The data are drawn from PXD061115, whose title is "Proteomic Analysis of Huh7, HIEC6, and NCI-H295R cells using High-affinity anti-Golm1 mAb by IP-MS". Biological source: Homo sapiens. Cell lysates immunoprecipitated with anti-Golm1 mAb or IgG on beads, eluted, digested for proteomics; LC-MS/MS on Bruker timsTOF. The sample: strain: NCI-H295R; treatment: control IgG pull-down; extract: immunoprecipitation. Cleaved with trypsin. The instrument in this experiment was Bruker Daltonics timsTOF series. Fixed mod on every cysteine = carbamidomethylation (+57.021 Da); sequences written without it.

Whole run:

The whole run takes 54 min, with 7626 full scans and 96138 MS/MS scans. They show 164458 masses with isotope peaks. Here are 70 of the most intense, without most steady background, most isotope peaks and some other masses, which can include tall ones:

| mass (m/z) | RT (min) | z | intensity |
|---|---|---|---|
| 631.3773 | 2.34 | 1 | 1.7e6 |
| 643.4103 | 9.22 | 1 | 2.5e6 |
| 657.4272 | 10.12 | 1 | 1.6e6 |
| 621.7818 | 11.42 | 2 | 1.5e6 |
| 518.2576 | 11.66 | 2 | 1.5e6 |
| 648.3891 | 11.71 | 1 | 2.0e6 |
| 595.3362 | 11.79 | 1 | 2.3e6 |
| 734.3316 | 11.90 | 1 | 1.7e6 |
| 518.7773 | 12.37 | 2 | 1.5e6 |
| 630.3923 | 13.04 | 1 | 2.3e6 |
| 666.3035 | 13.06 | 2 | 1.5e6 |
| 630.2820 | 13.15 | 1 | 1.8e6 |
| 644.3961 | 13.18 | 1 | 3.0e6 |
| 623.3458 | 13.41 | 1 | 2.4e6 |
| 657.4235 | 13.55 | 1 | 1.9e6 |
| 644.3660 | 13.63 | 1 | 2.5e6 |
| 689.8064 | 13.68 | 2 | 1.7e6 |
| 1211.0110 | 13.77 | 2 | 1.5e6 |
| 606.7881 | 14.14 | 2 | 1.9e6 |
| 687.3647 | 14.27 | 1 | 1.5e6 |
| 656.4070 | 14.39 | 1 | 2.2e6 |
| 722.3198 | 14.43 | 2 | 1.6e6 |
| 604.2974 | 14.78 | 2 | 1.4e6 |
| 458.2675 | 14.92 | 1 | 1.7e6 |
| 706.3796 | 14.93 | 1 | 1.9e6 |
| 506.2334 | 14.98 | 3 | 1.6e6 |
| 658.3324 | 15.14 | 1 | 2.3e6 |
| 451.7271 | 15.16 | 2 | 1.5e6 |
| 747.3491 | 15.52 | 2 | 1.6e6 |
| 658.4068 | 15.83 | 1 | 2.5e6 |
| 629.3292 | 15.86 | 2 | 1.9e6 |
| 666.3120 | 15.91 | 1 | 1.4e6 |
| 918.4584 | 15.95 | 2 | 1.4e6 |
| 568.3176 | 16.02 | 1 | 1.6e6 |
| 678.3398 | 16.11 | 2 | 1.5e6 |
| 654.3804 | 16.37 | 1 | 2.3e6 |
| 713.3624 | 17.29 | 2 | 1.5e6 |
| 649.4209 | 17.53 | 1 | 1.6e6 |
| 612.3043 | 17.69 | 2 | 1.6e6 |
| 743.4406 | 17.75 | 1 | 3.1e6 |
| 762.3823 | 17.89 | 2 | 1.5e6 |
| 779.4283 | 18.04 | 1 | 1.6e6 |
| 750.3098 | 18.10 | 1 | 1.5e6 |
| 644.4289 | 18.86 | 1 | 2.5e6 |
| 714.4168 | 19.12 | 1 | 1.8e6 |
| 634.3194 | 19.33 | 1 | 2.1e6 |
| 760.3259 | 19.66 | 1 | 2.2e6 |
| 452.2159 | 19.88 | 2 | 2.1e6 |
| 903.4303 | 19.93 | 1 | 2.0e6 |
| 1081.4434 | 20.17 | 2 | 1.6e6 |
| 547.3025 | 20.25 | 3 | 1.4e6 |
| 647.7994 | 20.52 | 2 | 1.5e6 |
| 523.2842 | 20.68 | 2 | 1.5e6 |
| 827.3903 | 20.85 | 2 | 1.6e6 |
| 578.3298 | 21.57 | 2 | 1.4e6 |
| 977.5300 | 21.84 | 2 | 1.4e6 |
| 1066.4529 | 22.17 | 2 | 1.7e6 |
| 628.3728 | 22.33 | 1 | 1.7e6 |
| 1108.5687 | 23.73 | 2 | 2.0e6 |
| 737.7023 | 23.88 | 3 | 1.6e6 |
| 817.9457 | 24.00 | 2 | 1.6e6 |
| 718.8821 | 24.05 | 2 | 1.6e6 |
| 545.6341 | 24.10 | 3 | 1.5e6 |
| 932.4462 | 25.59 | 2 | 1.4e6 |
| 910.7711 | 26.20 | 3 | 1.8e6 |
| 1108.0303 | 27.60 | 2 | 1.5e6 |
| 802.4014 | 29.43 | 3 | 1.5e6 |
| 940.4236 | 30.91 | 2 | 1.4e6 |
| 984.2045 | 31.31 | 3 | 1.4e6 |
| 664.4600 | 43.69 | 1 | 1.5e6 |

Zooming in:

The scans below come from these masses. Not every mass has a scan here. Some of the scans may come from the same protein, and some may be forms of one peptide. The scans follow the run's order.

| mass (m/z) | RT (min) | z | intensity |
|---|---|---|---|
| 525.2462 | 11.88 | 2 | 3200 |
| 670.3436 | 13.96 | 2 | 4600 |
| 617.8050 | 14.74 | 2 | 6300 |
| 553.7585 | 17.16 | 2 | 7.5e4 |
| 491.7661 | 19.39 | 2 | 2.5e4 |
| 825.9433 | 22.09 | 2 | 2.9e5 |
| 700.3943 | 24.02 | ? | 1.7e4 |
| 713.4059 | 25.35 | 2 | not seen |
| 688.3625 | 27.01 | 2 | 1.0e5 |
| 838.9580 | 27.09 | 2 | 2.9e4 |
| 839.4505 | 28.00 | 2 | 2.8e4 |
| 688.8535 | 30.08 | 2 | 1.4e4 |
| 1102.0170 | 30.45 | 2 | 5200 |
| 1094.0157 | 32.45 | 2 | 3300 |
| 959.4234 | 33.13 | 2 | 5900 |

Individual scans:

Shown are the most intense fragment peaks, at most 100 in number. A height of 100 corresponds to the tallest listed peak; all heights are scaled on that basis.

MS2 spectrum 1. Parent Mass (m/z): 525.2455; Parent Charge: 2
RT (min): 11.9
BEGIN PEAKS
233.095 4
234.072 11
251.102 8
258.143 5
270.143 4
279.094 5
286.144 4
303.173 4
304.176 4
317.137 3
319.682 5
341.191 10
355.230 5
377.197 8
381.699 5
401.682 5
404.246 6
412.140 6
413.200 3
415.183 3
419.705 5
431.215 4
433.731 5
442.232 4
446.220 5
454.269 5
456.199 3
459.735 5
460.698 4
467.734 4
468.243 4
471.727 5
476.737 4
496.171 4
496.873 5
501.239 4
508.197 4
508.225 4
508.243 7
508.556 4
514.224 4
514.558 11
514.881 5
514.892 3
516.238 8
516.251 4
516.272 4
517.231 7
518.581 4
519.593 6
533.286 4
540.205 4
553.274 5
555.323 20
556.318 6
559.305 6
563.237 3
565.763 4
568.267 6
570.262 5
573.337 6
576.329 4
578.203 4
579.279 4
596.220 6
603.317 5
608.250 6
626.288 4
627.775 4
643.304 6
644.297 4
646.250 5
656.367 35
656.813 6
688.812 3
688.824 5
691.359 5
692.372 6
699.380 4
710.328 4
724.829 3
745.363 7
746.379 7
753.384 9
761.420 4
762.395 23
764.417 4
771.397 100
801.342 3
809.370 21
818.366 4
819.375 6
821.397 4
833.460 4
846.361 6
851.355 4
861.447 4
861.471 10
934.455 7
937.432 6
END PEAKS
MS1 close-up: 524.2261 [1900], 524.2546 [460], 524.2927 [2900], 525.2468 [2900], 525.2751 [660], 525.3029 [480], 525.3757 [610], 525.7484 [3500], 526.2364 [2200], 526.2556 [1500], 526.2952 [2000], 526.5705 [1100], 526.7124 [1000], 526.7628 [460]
Candidate peptides:
  N(deam)YDTTIHGK, very strong
Ion assignments: 341.191 is y3, 454.269 is y4, 555.323 is y5, 656.367 is y6, 771.397 is y7, 934.455 is y8, 467.734 is y8++, 279.094 is b2, 596.220 is b5, 846.361 is b7, 319.682 is y6-H2O++, 753.384 is y7-H2O, 377.197 is y7-H2O++, 578.203 is b5-H2O, 251.102 is a2, 818.366 is a7, 516.238 is parent-H2O++

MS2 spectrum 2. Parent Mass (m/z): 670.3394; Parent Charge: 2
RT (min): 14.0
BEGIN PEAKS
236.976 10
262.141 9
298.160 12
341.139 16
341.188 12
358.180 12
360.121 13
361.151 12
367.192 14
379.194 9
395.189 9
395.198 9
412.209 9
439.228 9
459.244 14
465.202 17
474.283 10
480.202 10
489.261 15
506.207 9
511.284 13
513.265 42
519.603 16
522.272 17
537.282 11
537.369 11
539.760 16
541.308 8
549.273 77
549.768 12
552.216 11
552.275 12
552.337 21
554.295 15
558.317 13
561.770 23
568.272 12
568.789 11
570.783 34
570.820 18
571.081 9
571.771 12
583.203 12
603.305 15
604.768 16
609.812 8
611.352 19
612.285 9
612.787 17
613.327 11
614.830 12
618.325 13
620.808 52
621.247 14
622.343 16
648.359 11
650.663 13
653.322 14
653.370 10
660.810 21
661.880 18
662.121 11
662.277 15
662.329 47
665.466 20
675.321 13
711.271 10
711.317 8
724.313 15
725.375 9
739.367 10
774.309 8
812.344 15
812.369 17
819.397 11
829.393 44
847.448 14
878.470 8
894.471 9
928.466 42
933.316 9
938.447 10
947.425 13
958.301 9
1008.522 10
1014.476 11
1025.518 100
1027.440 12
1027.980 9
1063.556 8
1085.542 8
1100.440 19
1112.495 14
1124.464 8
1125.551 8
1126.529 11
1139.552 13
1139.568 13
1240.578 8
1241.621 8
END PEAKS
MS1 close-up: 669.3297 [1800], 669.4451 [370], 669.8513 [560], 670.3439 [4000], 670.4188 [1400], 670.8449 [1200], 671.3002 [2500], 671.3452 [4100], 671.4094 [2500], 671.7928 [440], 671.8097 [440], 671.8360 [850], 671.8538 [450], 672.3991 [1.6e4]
Candidate peptides:
  VTNPVQCSLHGK, very strong
Ion assignments: 341.188 is y3, 541.308 is y5, 829.393 is y7, 928.466 is y8, 1025.518 is y9, 513.265 is y9++, 1139.568 is y10, 620.808 is y11++, 511.284 is b5, 568.789 is b10++, 812.369 is y7-NH3, 561.770 is y10-NH3++, 612.285 is y11-NH3++, 395.189 is b4-NH3, 361.151 is internal CSL, 439.228 is internal NPVQ

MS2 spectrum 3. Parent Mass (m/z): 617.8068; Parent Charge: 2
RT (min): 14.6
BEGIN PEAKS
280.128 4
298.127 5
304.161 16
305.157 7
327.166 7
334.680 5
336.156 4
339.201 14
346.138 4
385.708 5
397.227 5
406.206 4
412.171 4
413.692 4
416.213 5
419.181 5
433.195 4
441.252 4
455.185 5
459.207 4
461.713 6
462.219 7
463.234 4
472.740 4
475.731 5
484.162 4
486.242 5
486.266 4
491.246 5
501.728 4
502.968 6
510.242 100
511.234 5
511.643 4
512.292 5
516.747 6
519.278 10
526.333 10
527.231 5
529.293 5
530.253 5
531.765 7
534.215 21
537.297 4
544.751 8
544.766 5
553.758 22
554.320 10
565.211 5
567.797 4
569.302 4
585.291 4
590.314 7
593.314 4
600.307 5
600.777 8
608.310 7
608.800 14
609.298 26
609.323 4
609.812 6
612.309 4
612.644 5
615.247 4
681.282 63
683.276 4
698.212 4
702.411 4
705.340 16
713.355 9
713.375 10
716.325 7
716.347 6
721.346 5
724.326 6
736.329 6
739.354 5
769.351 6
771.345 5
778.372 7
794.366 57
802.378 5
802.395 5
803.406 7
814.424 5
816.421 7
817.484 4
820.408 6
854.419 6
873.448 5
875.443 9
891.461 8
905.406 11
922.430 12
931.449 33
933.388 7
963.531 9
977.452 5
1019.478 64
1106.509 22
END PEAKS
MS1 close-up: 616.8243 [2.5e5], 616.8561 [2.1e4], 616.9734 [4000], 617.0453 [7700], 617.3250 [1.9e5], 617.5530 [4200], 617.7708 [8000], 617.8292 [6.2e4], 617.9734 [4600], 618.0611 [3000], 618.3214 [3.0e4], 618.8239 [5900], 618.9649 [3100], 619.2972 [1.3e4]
Candidate peptides:
  KSPQIFDDER, very strong
Ion assignments: 304.161 is y2, 534.215 is y4, 681.282 is y5, 794.366 is y6, 922.430 is y7, 461.713 is y7++, 1019.478 is y8, 510.242 is y8++, 1106.509 is y9, 553.758 is y9++, 816.421 is b7, 931.449 is b8, 905.406 is y7-NH3, 501.728 is y8-NH3++, 544.751 is y9-H2O++, 537.297 is b5-NH3, 608.800 is parent-H2O++, 609.298 is parent-NH3++, 339.201 is internal PQI, 486.266 is internal PQIF, 716.325 is internal PQIFDD, 462.219 is y7++ isotope

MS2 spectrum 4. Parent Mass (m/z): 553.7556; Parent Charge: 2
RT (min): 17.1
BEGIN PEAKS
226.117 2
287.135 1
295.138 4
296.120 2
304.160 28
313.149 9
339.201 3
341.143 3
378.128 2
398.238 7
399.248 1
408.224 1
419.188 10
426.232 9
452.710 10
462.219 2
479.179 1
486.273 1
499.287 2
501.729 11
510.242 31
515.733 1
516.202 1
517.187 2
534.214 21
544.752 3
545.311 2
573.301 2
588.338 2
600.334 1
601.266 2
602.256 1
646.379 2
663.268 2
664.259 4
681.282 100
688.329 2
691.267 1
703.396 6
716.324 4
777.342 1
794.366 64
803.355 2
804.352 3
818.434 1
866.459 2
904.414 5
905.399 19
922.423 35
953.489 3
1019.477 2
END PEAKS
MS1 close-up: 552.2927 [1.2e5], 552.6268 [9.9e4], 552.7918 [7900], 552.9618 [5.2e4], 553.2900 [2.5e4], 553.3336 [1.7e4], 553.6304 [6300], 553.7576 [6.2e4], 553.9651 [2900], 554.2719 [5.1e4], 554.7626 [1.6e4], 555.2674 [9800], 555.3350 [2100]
Against scan 3, this peptide measures about 128.10 Da lighter. Recurring here: that scan's y2, y4, y5, y6, y7, y8 and y8++. Moved by the same mass: that scan's b7 to 688.329 (b6 here), b8 to 803.355 (b7 here).
Candidate peptides:
  SPQIFDDER, very strong
Ion assignments: 304.160 is y2, 419.188 is y3, 534.214 is y4, 681.282 is y5, 341.143 is y5++, 794.366 is y6, 922.423 is y7, 1019.477 is y8, 510.242 is y8++, 313.149 is b3, 426.232 is b4, 573.301 is b5, 688.329 is b6, 803.355 is b7, 287.135 is y2-NH3, 516.202 is y4-H2O, 517.187 is y4-NH3, 663.268 is y5-H2O, 664.259 is y5-NH3, 777.342 is y6-NH3, 904.414 is y7-H2O, 905.399 is y7-NH3, 452.710 is y7-H2O++, 501.729 is y8-NH3++, 295.138 is b3-H2O, 296.120 is b3-NH3, 408.224 is b4-H2O, 398.238 is a4, 545.311 is a5, 544.752 is parent-H2O++, 226.117 is internal PQ, 339.201 is internal PQI, 378.128 is internal FDD, 486.273 is internal PQIF, 716.324 is internal PQIFDD

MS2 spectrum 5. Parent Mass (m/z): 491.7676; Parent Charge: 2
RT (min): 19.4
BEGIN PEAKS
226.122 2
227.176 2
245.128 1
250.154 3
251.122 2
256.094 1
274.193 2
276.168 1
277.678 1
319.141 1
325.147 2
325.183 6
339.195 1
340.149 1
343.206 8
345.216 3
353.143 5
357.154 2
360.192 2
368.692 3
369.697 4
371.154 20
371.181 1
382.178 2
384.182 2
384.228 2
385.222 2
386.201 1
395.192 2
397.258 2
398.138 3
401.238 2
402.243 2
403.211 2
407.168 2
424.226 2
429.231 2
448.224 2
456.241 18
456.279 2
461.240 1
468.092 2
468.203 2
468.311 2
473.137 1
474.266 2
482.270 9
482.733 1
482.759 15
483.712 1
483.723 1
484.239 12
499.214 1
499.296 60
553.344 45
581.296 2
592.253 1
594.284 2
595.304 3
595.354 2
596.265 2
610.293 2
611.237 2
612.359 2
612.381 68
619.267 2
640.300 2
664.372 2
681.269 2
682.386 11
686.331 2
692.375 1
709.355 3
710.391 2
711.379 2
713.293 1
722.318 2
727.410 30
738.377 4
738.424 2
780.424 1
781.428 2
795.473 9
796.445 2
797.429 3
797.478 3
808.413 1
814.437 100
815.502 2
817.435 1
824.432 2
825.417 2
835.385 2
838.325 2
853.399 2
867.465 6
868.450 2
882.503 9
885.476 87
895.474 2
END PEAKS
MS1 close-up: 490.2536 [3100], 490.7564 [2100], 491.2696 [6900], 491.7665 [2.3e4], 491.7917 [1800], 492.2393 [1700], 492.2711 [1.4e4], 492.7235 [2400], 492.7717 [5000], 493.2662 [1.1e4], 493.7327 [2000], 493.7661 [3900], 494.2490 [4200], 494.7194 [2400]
Candidate peptides:
  PASDLPQVR, very strong
Ion assignments: 402.243 is y3, 499.296 is y4, 250.154 is y4++, 612.381 is y5, 727.410 is y6, 814.437 is y7, 885.476 is y8, 371.154 is b4, 484.239 is b5, 581.296 is b6, 709.355 is b7, 808.413 is b8, 385.222 is y3-NH3, 482.270 is y4-NH3, 595.354 is y5-NH3, 710.391 is y6-NH3, 796.445 is y7-H2O, 867.465 is y8-H2O, 868.450 is y8-NH3, 353.143 is b4-H2O, 456.241 is a5, 780.424 is a8, 482.759 is parent-H2O++

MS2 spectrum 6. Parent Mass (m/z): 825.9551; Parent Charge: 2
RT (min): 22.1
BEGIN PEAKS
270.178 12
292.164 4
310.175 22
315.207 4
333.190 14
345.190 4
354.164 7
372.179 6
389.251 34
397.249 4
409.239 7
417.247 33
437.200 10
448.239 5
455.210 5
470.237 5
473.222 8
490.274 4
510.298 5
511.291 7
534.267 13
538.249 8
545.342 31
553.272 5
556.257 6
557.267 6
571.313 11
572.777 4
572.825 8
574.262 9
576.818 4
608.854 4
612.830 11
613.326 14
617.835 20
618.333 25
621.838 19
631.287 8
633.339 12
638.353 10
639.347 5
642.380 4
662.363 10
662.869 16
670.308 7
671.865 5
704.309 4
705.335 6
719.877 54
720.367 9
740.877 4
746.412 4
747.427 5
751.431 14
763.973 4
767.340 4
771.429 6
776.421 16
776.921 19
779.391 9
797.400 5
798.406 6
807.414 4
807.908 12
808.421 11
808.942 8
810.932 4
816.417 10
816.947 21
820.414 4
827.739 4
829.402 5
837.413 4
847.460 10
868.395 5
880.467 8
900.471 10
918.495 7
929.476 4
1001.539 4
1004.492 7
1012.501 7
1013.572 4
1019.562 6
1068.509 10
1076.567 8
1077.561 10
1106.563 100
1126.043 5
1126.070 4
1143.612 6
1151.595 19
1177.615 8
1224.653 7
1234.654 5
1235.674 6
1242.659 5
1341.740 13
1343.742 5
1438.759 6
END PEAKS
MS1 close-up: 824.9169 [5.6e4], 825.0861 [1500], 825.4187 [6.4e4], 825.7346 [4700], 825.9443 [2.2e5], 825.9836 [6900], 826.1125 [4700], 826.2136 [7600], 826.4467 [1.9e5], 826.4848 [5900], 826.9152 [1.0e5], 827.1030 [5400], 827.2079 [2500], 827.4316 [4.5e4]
Candidate peptides:
  VIGFKPEEIQTVYK, very strong
Ion assignments: 310.175 is y2, 409.239 is y3, 510.298 is y4, 638.353 is y5, 751.431 is y6, 880.467 is y7, 1106.563 is y9, 1234.654 is y10, 617.835 is y10++, 1438.759 is y12, 719.877 is y12++, 776.421 is y13++, 270.178 is b3, 417.247 is b4, 545.342 is b5, 771.429 is b7, 900.471 is b8, 1013.572 is b9, 571.313 is b10++, 1242.659 is b11, 621.838 is b11++, 1341.740 is b12, 292.164 is y2-H2O, 1224.653 is b11-H2O, 612.830 is b11-H2O++, 613.326 is b11-NH3++, 662.363 is b12-H2O++, 662.869 is b12-NH3++, 389.251 is a4, 816.947 is parent-H2O++, 333.190 is internal GFK, 618.333 is y10++ isotope, 776.921 is y13++ isotope

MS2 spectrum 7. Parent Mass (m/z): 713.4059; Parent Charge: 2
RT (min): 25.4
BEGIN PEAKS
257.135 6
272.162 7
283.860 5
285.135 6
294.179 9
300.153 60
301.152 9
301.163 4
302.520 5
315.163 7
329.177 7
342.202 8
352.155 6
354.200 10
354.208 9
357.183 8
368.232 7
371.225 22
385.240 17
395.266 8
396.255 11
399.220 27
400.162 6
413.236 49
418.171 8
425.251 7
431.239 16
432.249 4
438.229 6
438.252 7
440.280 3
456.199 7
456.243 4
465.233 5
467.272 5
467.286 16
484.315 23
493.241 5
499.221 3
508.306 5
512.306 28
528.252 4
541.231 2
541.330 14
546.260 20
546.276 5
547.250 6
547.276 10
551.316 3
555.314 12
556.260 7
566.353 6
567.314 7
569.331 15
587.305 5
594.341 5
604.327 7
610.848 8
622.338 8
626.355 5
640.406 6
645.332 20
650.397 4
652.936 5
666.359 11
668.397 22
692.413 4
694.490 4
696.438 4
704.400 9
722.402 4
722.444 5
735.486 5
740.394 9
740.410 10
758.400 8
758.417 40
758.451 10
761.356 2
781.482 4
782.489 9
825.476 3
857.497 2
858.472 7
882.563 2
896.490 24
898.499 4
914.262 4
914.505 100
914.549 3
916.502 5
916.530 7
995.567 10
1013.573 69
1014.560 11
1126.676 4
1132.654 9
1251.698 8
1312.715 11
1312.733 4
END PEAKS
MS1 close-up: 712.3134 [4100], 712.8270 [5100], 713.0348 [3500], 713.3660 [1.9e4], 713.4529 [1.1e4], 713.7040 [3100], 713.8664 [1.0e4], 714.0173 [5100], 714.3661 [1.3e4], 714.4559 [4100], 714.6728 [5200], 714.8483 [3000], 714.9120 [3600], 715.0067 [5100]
Candidate peptides:
  IGELVGVLVN(deam)HFK, very strong
Ion assignments: 294.179 is y2, 431.239 is y3, 546.260 is y4, 645.332 is y5, 758.417 is y6, 857.497 is y7, 914.505 is y8, 1013.573 is y9, 1126.676 is y10, 1312.733 is y12, 300.153 is b3, 413.236 is b4, 512.306 is b5, 569.331 is b6, 668.397 is b7, 781.482 is b8, 995.567 is b10, 1132.654 is b11, 528.252 is y4-H2O, 555.314 is y10-NH3++, 551.316 is b6-H2O, 650.397 is b7-H2O, 272.162 is a3, 385.240 is a4, 484.315 is a5, 541.330 is a6, 704.400 is parent-H2O++, 285.135 is internal HF, 342.202 is internal ELV, 399.220 is internal GELV, 400.162 is internal N(deam)HF

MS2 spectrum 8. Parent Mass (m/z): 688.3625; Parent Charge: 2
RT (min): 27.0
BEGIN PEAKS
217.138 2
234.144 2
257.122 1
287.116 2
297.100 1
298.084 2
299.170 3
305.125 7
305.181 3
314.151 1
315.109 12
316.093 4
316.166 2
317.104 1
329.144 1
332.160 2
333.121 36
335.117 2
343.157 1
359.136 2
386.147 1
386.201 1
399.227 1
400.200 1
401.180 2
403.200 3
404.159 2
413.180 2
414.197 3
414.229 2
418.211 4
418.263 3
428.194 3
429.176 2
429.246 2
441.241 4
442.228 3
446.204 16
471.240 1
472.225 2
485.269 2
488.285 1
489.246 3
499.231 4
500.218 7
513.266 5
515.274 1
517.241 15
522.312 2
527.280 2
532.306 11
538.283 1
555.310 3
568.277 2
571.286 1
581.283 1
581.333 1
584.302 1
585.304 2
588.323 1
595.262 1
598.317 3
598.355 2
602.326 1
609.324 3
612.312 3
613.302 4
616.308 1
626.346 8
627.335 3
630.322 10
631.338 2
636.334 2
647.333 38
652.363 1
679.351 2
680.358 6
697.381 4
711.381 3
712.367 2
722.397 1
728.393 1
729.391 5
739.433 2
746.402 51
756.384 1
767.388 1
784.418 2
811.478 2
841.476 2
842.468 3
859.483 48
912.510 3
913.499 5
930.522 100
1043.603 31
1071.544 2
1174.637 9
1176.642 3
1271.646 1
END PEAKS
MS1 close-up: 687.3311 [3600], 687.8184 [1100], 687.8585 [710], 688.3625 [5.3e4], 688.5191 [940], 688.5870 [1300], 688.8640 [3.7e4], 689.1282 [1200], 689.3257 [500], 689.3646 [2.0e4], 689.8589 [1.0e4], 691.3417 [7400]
Candidate peptides:
  NSMIALVDNLASK, very strong
Ion assignments: 234.144 is y2, 305.181 is y3, 418.263 is y4, 532.306 is y5, 647.333 is y6, 746.402 is y7, 859.483 is y8, 930.522 is y9, 1043.603 is y10, 1174.637 is y11, 631.338 is y12++, 333.121 is b3, 446.204 is b4, 517.241 is b5, 630.322 is b6, 729.391 is b7, 1071.544 is b10, 515.274 is y5-NH3, 728.393 is y7-H2O, 841.476 is y8-H2O, 912.510 is y9-H2O, 913.499 is y9-NH3, 315.109 is b3-H2O, 316.093 is b3-NH3, 428.194 is b4-H2O, 429.176 is b4-NH3, 499.231 is b5-H2O, 500.218 is b5-NH3, 612.312 is b6-H2O, 613.302 is b6-NH3, 711.381 is b7-H2O, 712.367 is b7-NH3, 305.125 is a3, 418.211 is a4, 489.246 is a5, 602.326 is a6, 679.351 is parent-H2O++, 299.170 is internal NLA, 314.151 is internal SMI-H2O, 316.166 is internal MIA, 329.144 is internal VDN, 332.160 is internal SMI, 343.157 is internal DNL, 386.201 is internal NLAS, 403.200 is internal SMIA, 414.197 is internal DNLA, 442.228 is internal LVDN

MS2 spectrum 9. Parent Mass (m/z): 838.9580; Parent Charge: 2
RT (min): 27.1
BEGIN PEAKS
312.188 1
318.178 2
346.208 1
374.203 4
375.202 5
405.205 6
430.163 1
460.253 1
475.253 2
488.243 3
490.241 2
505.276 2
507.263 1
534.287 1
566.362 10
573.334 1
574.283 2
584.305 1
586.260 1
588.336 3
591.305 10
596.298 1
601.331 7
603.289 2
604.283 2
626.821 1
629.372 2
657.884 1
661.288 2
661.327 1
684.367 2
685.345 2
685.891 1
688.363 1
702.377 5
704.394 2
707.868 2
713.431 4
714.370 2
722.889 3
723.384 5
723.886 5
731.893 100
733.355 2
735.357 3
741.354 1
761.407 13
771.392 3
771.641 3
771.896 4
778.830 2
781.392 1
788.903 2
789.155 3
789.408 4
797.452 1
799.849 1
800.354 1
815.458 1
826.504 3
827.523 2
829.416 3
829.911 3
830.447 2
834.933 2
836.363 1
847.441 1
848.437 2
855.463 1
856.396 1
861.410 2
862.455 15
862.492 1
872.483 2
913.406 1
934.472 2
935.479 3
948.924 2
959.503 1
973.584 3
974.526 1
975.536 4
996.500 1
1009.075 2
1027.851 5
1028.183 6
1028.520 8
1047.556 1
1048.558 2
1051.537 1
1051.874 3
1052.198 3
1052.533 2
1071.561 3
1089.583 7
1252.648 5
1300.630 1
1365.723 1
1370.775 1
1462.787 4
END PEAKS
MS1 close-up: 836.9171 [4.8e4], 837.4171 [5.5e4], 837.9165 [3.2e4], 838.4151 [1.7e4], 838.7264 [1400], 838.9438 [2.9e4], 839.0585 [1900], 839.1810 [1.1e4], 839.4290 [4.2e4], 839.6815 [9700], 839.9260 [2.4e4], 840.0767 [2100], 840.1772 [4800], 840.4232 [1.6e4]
Candidate peptides:
  TIPLYNLTGLSVSNGK, very strong
Ion assignments: 318.178 is y3, 405.205 is y4, 591.305 is y6, 704.394 is y7, 761.407 is y8, 862.455 is y9, 975.536 is y10, 1089.583 is y11, 1252.648 is y12, 626.821 is y12++, 1365.723 is y13, 1462.787 is y14, 731.893 is y14++, 312.188 is b3, 588.336 is b5, 702.377 is b6, 815.458 is b7, 574.283 is y6-NH3, 1071.561 is y11-H2O, 722.889 is y14-H2O++, 723.384 is y14-NH3++, 684.367 is b6-H2O, 685.345 is b6-NH3, 797.452 is b7-H2O, 830.447 is parent-NH3++, 374.203 is internal PLY, 488.243 is internal PLYN, 601.331 is internal PLYNL, 723.886 is y14-NH3++ isotope

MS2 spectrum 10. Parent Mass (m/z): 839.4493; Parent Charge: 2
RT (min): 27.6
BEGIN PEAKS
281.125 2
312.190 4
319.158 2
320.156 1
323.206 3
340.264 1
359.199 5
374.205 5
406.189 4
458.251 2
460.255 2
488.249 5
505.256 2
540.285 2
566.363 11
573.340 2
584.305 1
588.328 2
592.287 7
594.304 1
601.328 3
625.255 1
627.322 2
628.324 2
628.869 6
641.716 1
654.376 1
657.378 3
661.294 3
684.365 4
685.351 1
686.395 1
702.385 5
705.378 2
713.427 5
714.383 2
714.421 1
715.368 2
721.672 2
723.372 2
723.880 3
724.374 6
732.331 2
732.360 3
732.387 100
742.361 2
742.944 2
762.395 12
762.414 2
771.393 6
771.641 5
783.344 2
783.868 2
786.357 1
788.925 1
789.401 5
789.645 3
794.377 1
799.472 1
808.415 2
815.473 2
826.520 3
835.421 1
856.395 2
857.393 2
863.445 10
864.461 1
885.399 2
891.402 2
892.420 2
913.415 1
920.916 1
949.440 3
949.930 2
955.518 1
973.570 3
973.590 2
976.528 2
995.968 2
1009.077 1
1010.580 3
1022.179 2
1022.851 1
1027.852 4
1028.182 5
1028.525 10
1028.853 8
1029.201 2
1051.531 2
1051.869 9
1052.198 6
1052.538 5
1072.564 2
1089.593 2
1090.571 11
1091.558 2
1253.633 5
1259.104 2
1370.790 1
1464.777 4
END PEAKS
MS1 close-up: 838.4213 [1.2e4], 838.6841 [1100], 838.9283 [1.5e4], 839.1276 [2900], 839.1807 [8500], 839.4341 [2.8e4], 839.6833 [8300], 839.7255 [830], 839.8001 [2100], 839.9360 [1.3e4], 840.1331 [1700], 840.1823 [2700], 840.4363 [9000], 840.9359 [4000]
Relative to scan 9, the neutral mass is about 0.98 Da heavier. Shared peaks include scan 9's b3, b5, b6 and b7. Shifted by that mass: that scan's y3 to 319.158, y4 to 406.189, y6 to 592.287, y7 to 705.378, y8 to 762.395.
Candidate peptides:
  TIPLYNLTGLSVSN(deam)GK, strong
Ion assignments: 319.158 is y3, 406.189 is y4, 505.256 is y5, 592.287 is y6, 705.378 is y7, 762.395 is y8, 863.445 is y9, 976.528 is y10, 1090.571 is y11, 1253.633 is y12, 627.322 is y12++, 732.387 is y14++, 788.925 is y15++, 312.190 is b3, 588.328 is b5, 702.385 is b6, 815.473 is b7, 1072.564 is y11-H2O, 723.372 is y14-H2O++, 723.880 is y14-NH3++, 684.365 is b6-H2O, 685.351 is b6-NH3, 955.518 is b9-H2O, 374.205 is internal PLY, 488.249 is internal PLYN, 601.328 is internal PLYNL

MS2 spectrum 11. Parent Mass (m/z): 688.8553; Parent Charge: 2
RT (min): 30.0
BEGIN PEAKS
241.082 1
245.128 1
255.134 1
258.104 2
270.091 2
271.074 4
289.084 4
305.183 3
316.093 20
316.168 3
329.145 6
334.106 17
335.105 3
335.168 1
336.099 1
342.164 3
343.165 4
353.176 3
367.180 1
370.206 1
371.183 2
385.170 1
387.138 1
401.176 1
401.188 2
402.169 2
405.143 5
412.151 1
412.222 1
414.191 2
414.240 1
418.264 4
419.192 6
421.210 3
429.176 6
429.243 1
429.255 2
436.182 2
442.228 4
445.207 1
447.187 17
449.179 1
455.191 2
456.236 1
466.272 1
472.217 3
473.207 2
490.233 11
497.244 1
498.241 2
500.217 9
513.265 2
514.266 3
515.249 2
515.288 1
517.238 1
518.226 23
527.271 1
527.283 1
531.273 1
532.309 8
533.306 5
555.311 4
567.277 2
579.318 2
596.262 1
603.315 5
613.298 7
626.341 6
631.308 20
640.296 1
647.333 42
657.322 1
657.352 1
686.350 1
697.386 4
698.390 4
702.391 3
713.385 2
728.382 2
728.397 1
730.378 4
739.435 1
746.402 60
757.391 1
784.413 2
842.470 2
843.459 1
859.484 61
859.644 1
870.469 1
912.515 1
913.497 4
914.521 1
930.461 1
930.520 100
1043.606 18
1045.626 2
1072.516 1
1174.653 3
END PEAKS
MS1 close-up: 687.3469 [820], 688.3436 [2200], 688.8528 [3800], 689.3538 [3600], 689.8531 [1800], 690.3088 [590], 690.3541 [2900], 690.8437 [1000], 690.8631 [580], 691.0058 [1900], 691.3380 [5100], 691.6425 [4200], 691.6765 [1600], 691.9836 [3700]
Relative to scan 8, this peptide measures about 0.99 Da heavier. Shared peaks include that scan's y4, y5, y6, y7, y8, y9, y10 and y11. Moved by the same mass: scan 8's b3 to 334.106, b4 to 447.187, b5 to 518.226, b6 to 631.308, b7 to 730.378.
Candidate peptides:
  N(deam)SMIALVDNLASK, very strong
Ion assignments: 305.183 is y3, 418.264 is y4, 532.309 is y5, 647.333 is y6, 746.402 is y7, 859.484 is y8, 930.520 is y9, 1043.606 is y10, 1174.653 is y11, 334.106 is b3, 447.187 is b4, 518.226 is b5, 631.308 is b6, 730.378 is b7, 728.397 is y7-H2O, 912.515 is y9-H2O, 913.497 is y9-NH3, 579.318 is y11-NH3++, 316.093 is b3-H2O, 429.176 is b4-H2O, 500.217 is b5-H2O, 613.298 is b6-H2O, 419.192 is a4, 490.233 is a5, 603.315 is a6, 245.128 is internal MI, 316.168 is internal MIA, 329.145 is internal VDN, 442.228 is internal LVDN

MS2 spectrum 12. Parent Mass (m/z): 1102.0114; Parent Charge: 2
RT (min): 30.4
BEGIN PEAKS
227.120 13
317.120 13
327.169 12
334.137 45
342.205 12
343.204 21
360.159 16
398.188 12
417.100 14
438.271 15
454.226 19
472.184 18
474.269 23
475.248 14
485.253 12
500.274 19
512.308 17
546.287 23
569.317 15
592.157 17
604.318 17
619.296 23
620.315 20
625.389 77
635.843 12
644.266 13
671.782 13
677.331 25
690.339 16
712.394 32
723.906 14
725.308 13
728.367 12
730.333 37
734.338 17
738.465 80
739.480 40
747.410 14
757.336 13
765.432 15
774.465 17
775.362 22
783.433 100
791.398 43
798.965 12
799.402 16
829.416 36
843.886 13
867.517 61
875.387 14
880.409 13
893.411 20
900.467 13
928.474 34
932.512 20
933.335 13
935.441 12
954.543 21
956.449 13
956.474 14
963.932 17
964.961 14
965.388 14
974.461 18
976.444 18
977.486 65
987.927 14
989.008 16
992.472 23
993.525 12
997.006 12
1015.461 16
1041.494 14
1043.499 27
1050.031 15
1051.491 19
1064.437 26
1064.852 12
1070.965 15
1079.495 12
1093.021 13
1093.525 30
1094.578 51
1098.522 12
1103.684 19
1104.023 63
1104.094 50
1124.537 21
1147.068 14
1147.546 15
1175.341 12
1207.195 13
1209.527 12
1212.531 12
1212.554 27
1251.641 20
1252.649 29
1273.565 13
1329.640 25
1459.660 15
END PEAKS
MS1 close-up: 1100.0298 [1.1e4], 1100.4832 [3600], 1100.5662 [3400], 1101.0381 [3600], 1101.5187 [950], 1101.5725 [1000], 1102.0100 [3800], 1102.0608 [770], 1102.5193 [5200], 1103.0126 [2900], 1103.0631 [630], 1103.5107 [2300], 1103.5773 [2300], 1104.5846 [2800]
Candidate peptides:
  ADFVLMDTVSM(ox)PEFMANLR, strong
Ion assignments: 604.318 is y5, 977.486 is y8, 1124.537 is y9, 935.441 is y16++, 334.137 is b3, 546.287 is b5, 677.331 is b6, 893.411 is b8, 992.472 is b9, 1079.495 is b10, 1147.546 is y10-CH4SO, 875.387 is b8-H2O, 974.461 is b9-H2O, 1093.021 is parent-H2O++, 1093.525 is parent-H2O++ isotope

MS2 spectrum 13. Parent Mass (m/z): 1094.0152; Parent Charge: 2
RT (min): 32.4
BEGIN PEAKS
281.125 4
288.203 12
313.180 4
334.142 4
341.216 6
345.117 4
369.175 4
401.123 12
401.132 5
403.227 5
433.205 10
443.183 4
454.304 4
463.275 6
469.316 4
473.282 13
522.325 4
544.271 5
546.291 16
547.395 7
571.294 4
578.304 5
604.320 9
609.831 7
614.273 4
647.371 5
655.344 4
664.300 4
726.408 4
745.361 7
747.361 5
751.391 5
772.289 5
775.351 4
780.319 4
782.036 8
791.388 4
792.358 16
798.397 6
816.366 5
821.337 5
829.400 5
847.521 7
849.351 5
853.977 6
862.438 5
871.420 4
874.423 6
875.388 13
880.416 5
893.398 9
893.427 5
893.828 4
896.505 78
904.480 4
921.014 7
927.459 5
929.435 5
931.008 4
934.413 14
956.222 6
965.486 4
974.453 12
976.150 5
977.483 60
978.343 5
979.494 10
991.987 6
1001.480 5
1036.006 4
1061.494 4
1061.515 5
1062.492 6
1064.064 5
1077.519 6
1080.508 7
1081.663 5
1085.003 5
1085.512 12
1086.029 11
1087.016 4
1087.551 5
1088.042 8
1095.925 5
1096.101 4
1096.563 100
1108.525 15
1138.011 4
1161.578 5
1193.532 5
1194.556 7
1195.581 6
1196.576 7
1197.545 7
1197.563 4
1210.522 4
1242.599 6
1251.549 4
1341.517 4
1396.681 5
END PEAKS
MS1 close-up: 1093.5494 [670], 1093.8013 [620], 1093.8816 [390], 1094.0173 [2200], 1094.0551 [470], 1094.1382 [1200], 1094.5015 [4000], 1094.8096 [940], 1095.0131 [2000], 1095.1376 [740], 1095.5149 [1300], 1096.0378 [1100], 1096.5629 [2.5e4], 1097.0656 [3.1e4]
Compared with scan 12, the neutral mass is about 15.99 Da lighter. Recurring here: scan 12's b3, b5, b8, y5 and y8. Moved by the same mass, divided by the ion's charge: scan 12's y9 to 1108.525, y16++ to 927.459.
Candidate peptides:
  ADFVLMDTVSMPEFMANLR, very strong
Ion assignments: 288.203 is y2, 473.282 is y4, 604.320 is y5, 751.391 is y6, 977.483 is y8, 1108.525 is y9, 927.459 is y16++, 334.142 is b3, 433.205 is b4, 546.291 is b5, 792.358 is b7, 893.398 is b8, 991.987 is y17-H2O++, 875.388 is b8-H2O, 974.453 is b9-H2O, 1061.494 is b10-H2O, 1085.003 is parent-H2O++, 1085.512 is parent-NH3++

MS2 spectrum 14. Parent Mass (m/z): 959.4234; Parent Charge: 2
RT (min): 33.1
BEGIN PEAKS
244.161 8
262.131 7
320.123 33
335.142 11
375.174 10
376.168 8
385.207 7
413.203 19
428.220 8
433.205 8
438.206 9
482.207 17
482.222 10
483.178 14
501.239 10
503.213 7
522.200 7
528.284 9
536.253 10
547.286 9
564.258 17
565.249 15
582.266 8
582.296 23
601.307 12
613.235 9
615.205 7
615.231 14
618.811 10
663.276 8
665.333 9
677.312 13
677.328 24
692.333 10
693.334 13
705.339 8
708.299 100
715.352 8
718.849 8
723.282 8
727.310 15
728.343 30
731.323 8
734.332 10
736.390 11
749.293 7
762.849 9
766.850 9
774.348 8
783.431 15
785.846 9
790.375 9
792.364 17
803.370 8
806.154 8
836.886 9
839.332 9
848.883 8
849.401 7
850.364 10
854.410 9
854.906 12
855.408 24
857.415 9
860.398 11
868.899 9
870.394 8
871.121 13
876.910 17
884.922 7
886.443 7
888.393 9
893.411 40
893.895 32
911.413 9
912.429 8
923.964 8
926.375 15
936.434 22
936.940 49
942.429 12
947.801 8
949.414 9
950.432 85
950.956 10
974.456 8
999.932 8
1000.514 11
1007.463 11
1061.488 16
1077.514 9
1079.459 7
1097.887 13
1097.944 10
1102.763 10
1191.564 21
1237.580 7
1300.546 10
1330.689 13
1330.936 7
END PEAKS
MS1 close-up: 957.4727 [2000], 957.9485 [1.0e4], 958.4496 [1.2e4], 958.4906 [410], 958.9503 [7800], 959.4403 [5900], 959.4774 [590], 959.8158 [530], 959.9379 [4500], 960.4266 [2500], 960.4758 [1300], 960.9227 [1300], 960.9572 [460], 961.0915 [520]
Compared with scan 13, the neutral mass is about 269.18 Da lighter. Recurring here: scan 13's b4, b7 and b8. Shifted by that mass: that scan's y5 to 335.142 (y3 here), y6 to 482.207 (y4 here), y8 to 708.299 (y6 here), y9 to 839.332 (y7 here).
Candidate peptides:
  ADFVLMDTVSMPEFMAN, very strong
Ion assignments: 335.142 is y3, 482.207 is y4, 708.299 is y6, 839.332 is y7, 926.375 is y8, 433.205 is b4, 677.328 is b6, 792.364 is b7, 893.411 is b8, 528.284 is b5-H2O, 774.348 is b7-H2O, 974.456 is b9-H2O, 1061.488 is b10-H2O, 950.432 is parent-H2O++

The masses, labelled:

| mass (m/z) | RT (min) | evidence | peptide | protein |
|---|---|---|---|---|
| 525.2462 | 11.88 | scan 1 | N(deam)YDTTIHGK | MYO1D |
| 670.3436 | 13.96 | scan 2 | VTNPVQCSLHGK | MYO1D |
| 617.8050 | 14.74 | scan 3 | KSPQIFDDER | MYO1D |
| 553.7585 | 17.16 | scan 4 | SPQIFDDER | MYO1D |
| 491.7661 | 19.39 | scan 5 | PASDLPQVR | MYO1D |
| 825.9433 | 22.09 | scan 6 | VIGFKPEEIQTVYK | MYO1D |
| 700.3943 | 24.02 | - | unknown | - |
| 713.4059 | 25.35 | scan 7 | IGELVGVLVN(deam)HFK | MYO1D |
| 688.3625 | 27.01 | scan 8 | NSMIALVDNLASK | MYO1D |
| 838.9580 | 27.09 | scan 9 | TIPLYNLTGLSVSNGK | MYO1D |
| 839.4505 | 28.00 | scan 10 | TIPLYNLTGLSVSN(deam)GK | MYO1D |
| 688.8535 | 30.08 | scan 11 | N(deam)SMIALVDNLASK | MYO1D |
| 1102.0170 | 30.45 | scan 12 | ADFVLMDTVSM(ox)PEFMANLR | MYO1D |
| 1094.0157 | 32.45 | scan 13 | ADFVLMDTVSMPEFMANLR | MYO1D |
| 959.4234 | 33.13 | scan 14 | ADFVLMDTVSMPEFMAN | MYO1D |

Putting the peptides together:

- Scans 1, 2, 3, 4, 5, 6, 7, 8, 9, 10, 11, 12, 13 and 14: 11 peptides of Unconventional myosin-Id (MYO1D, O94832). These scans cover residues 12-30, 256-269, 367-375, 570-582, 596-605, 793-801, 898-913, 942-954 and 964-975 of its 1006 residues.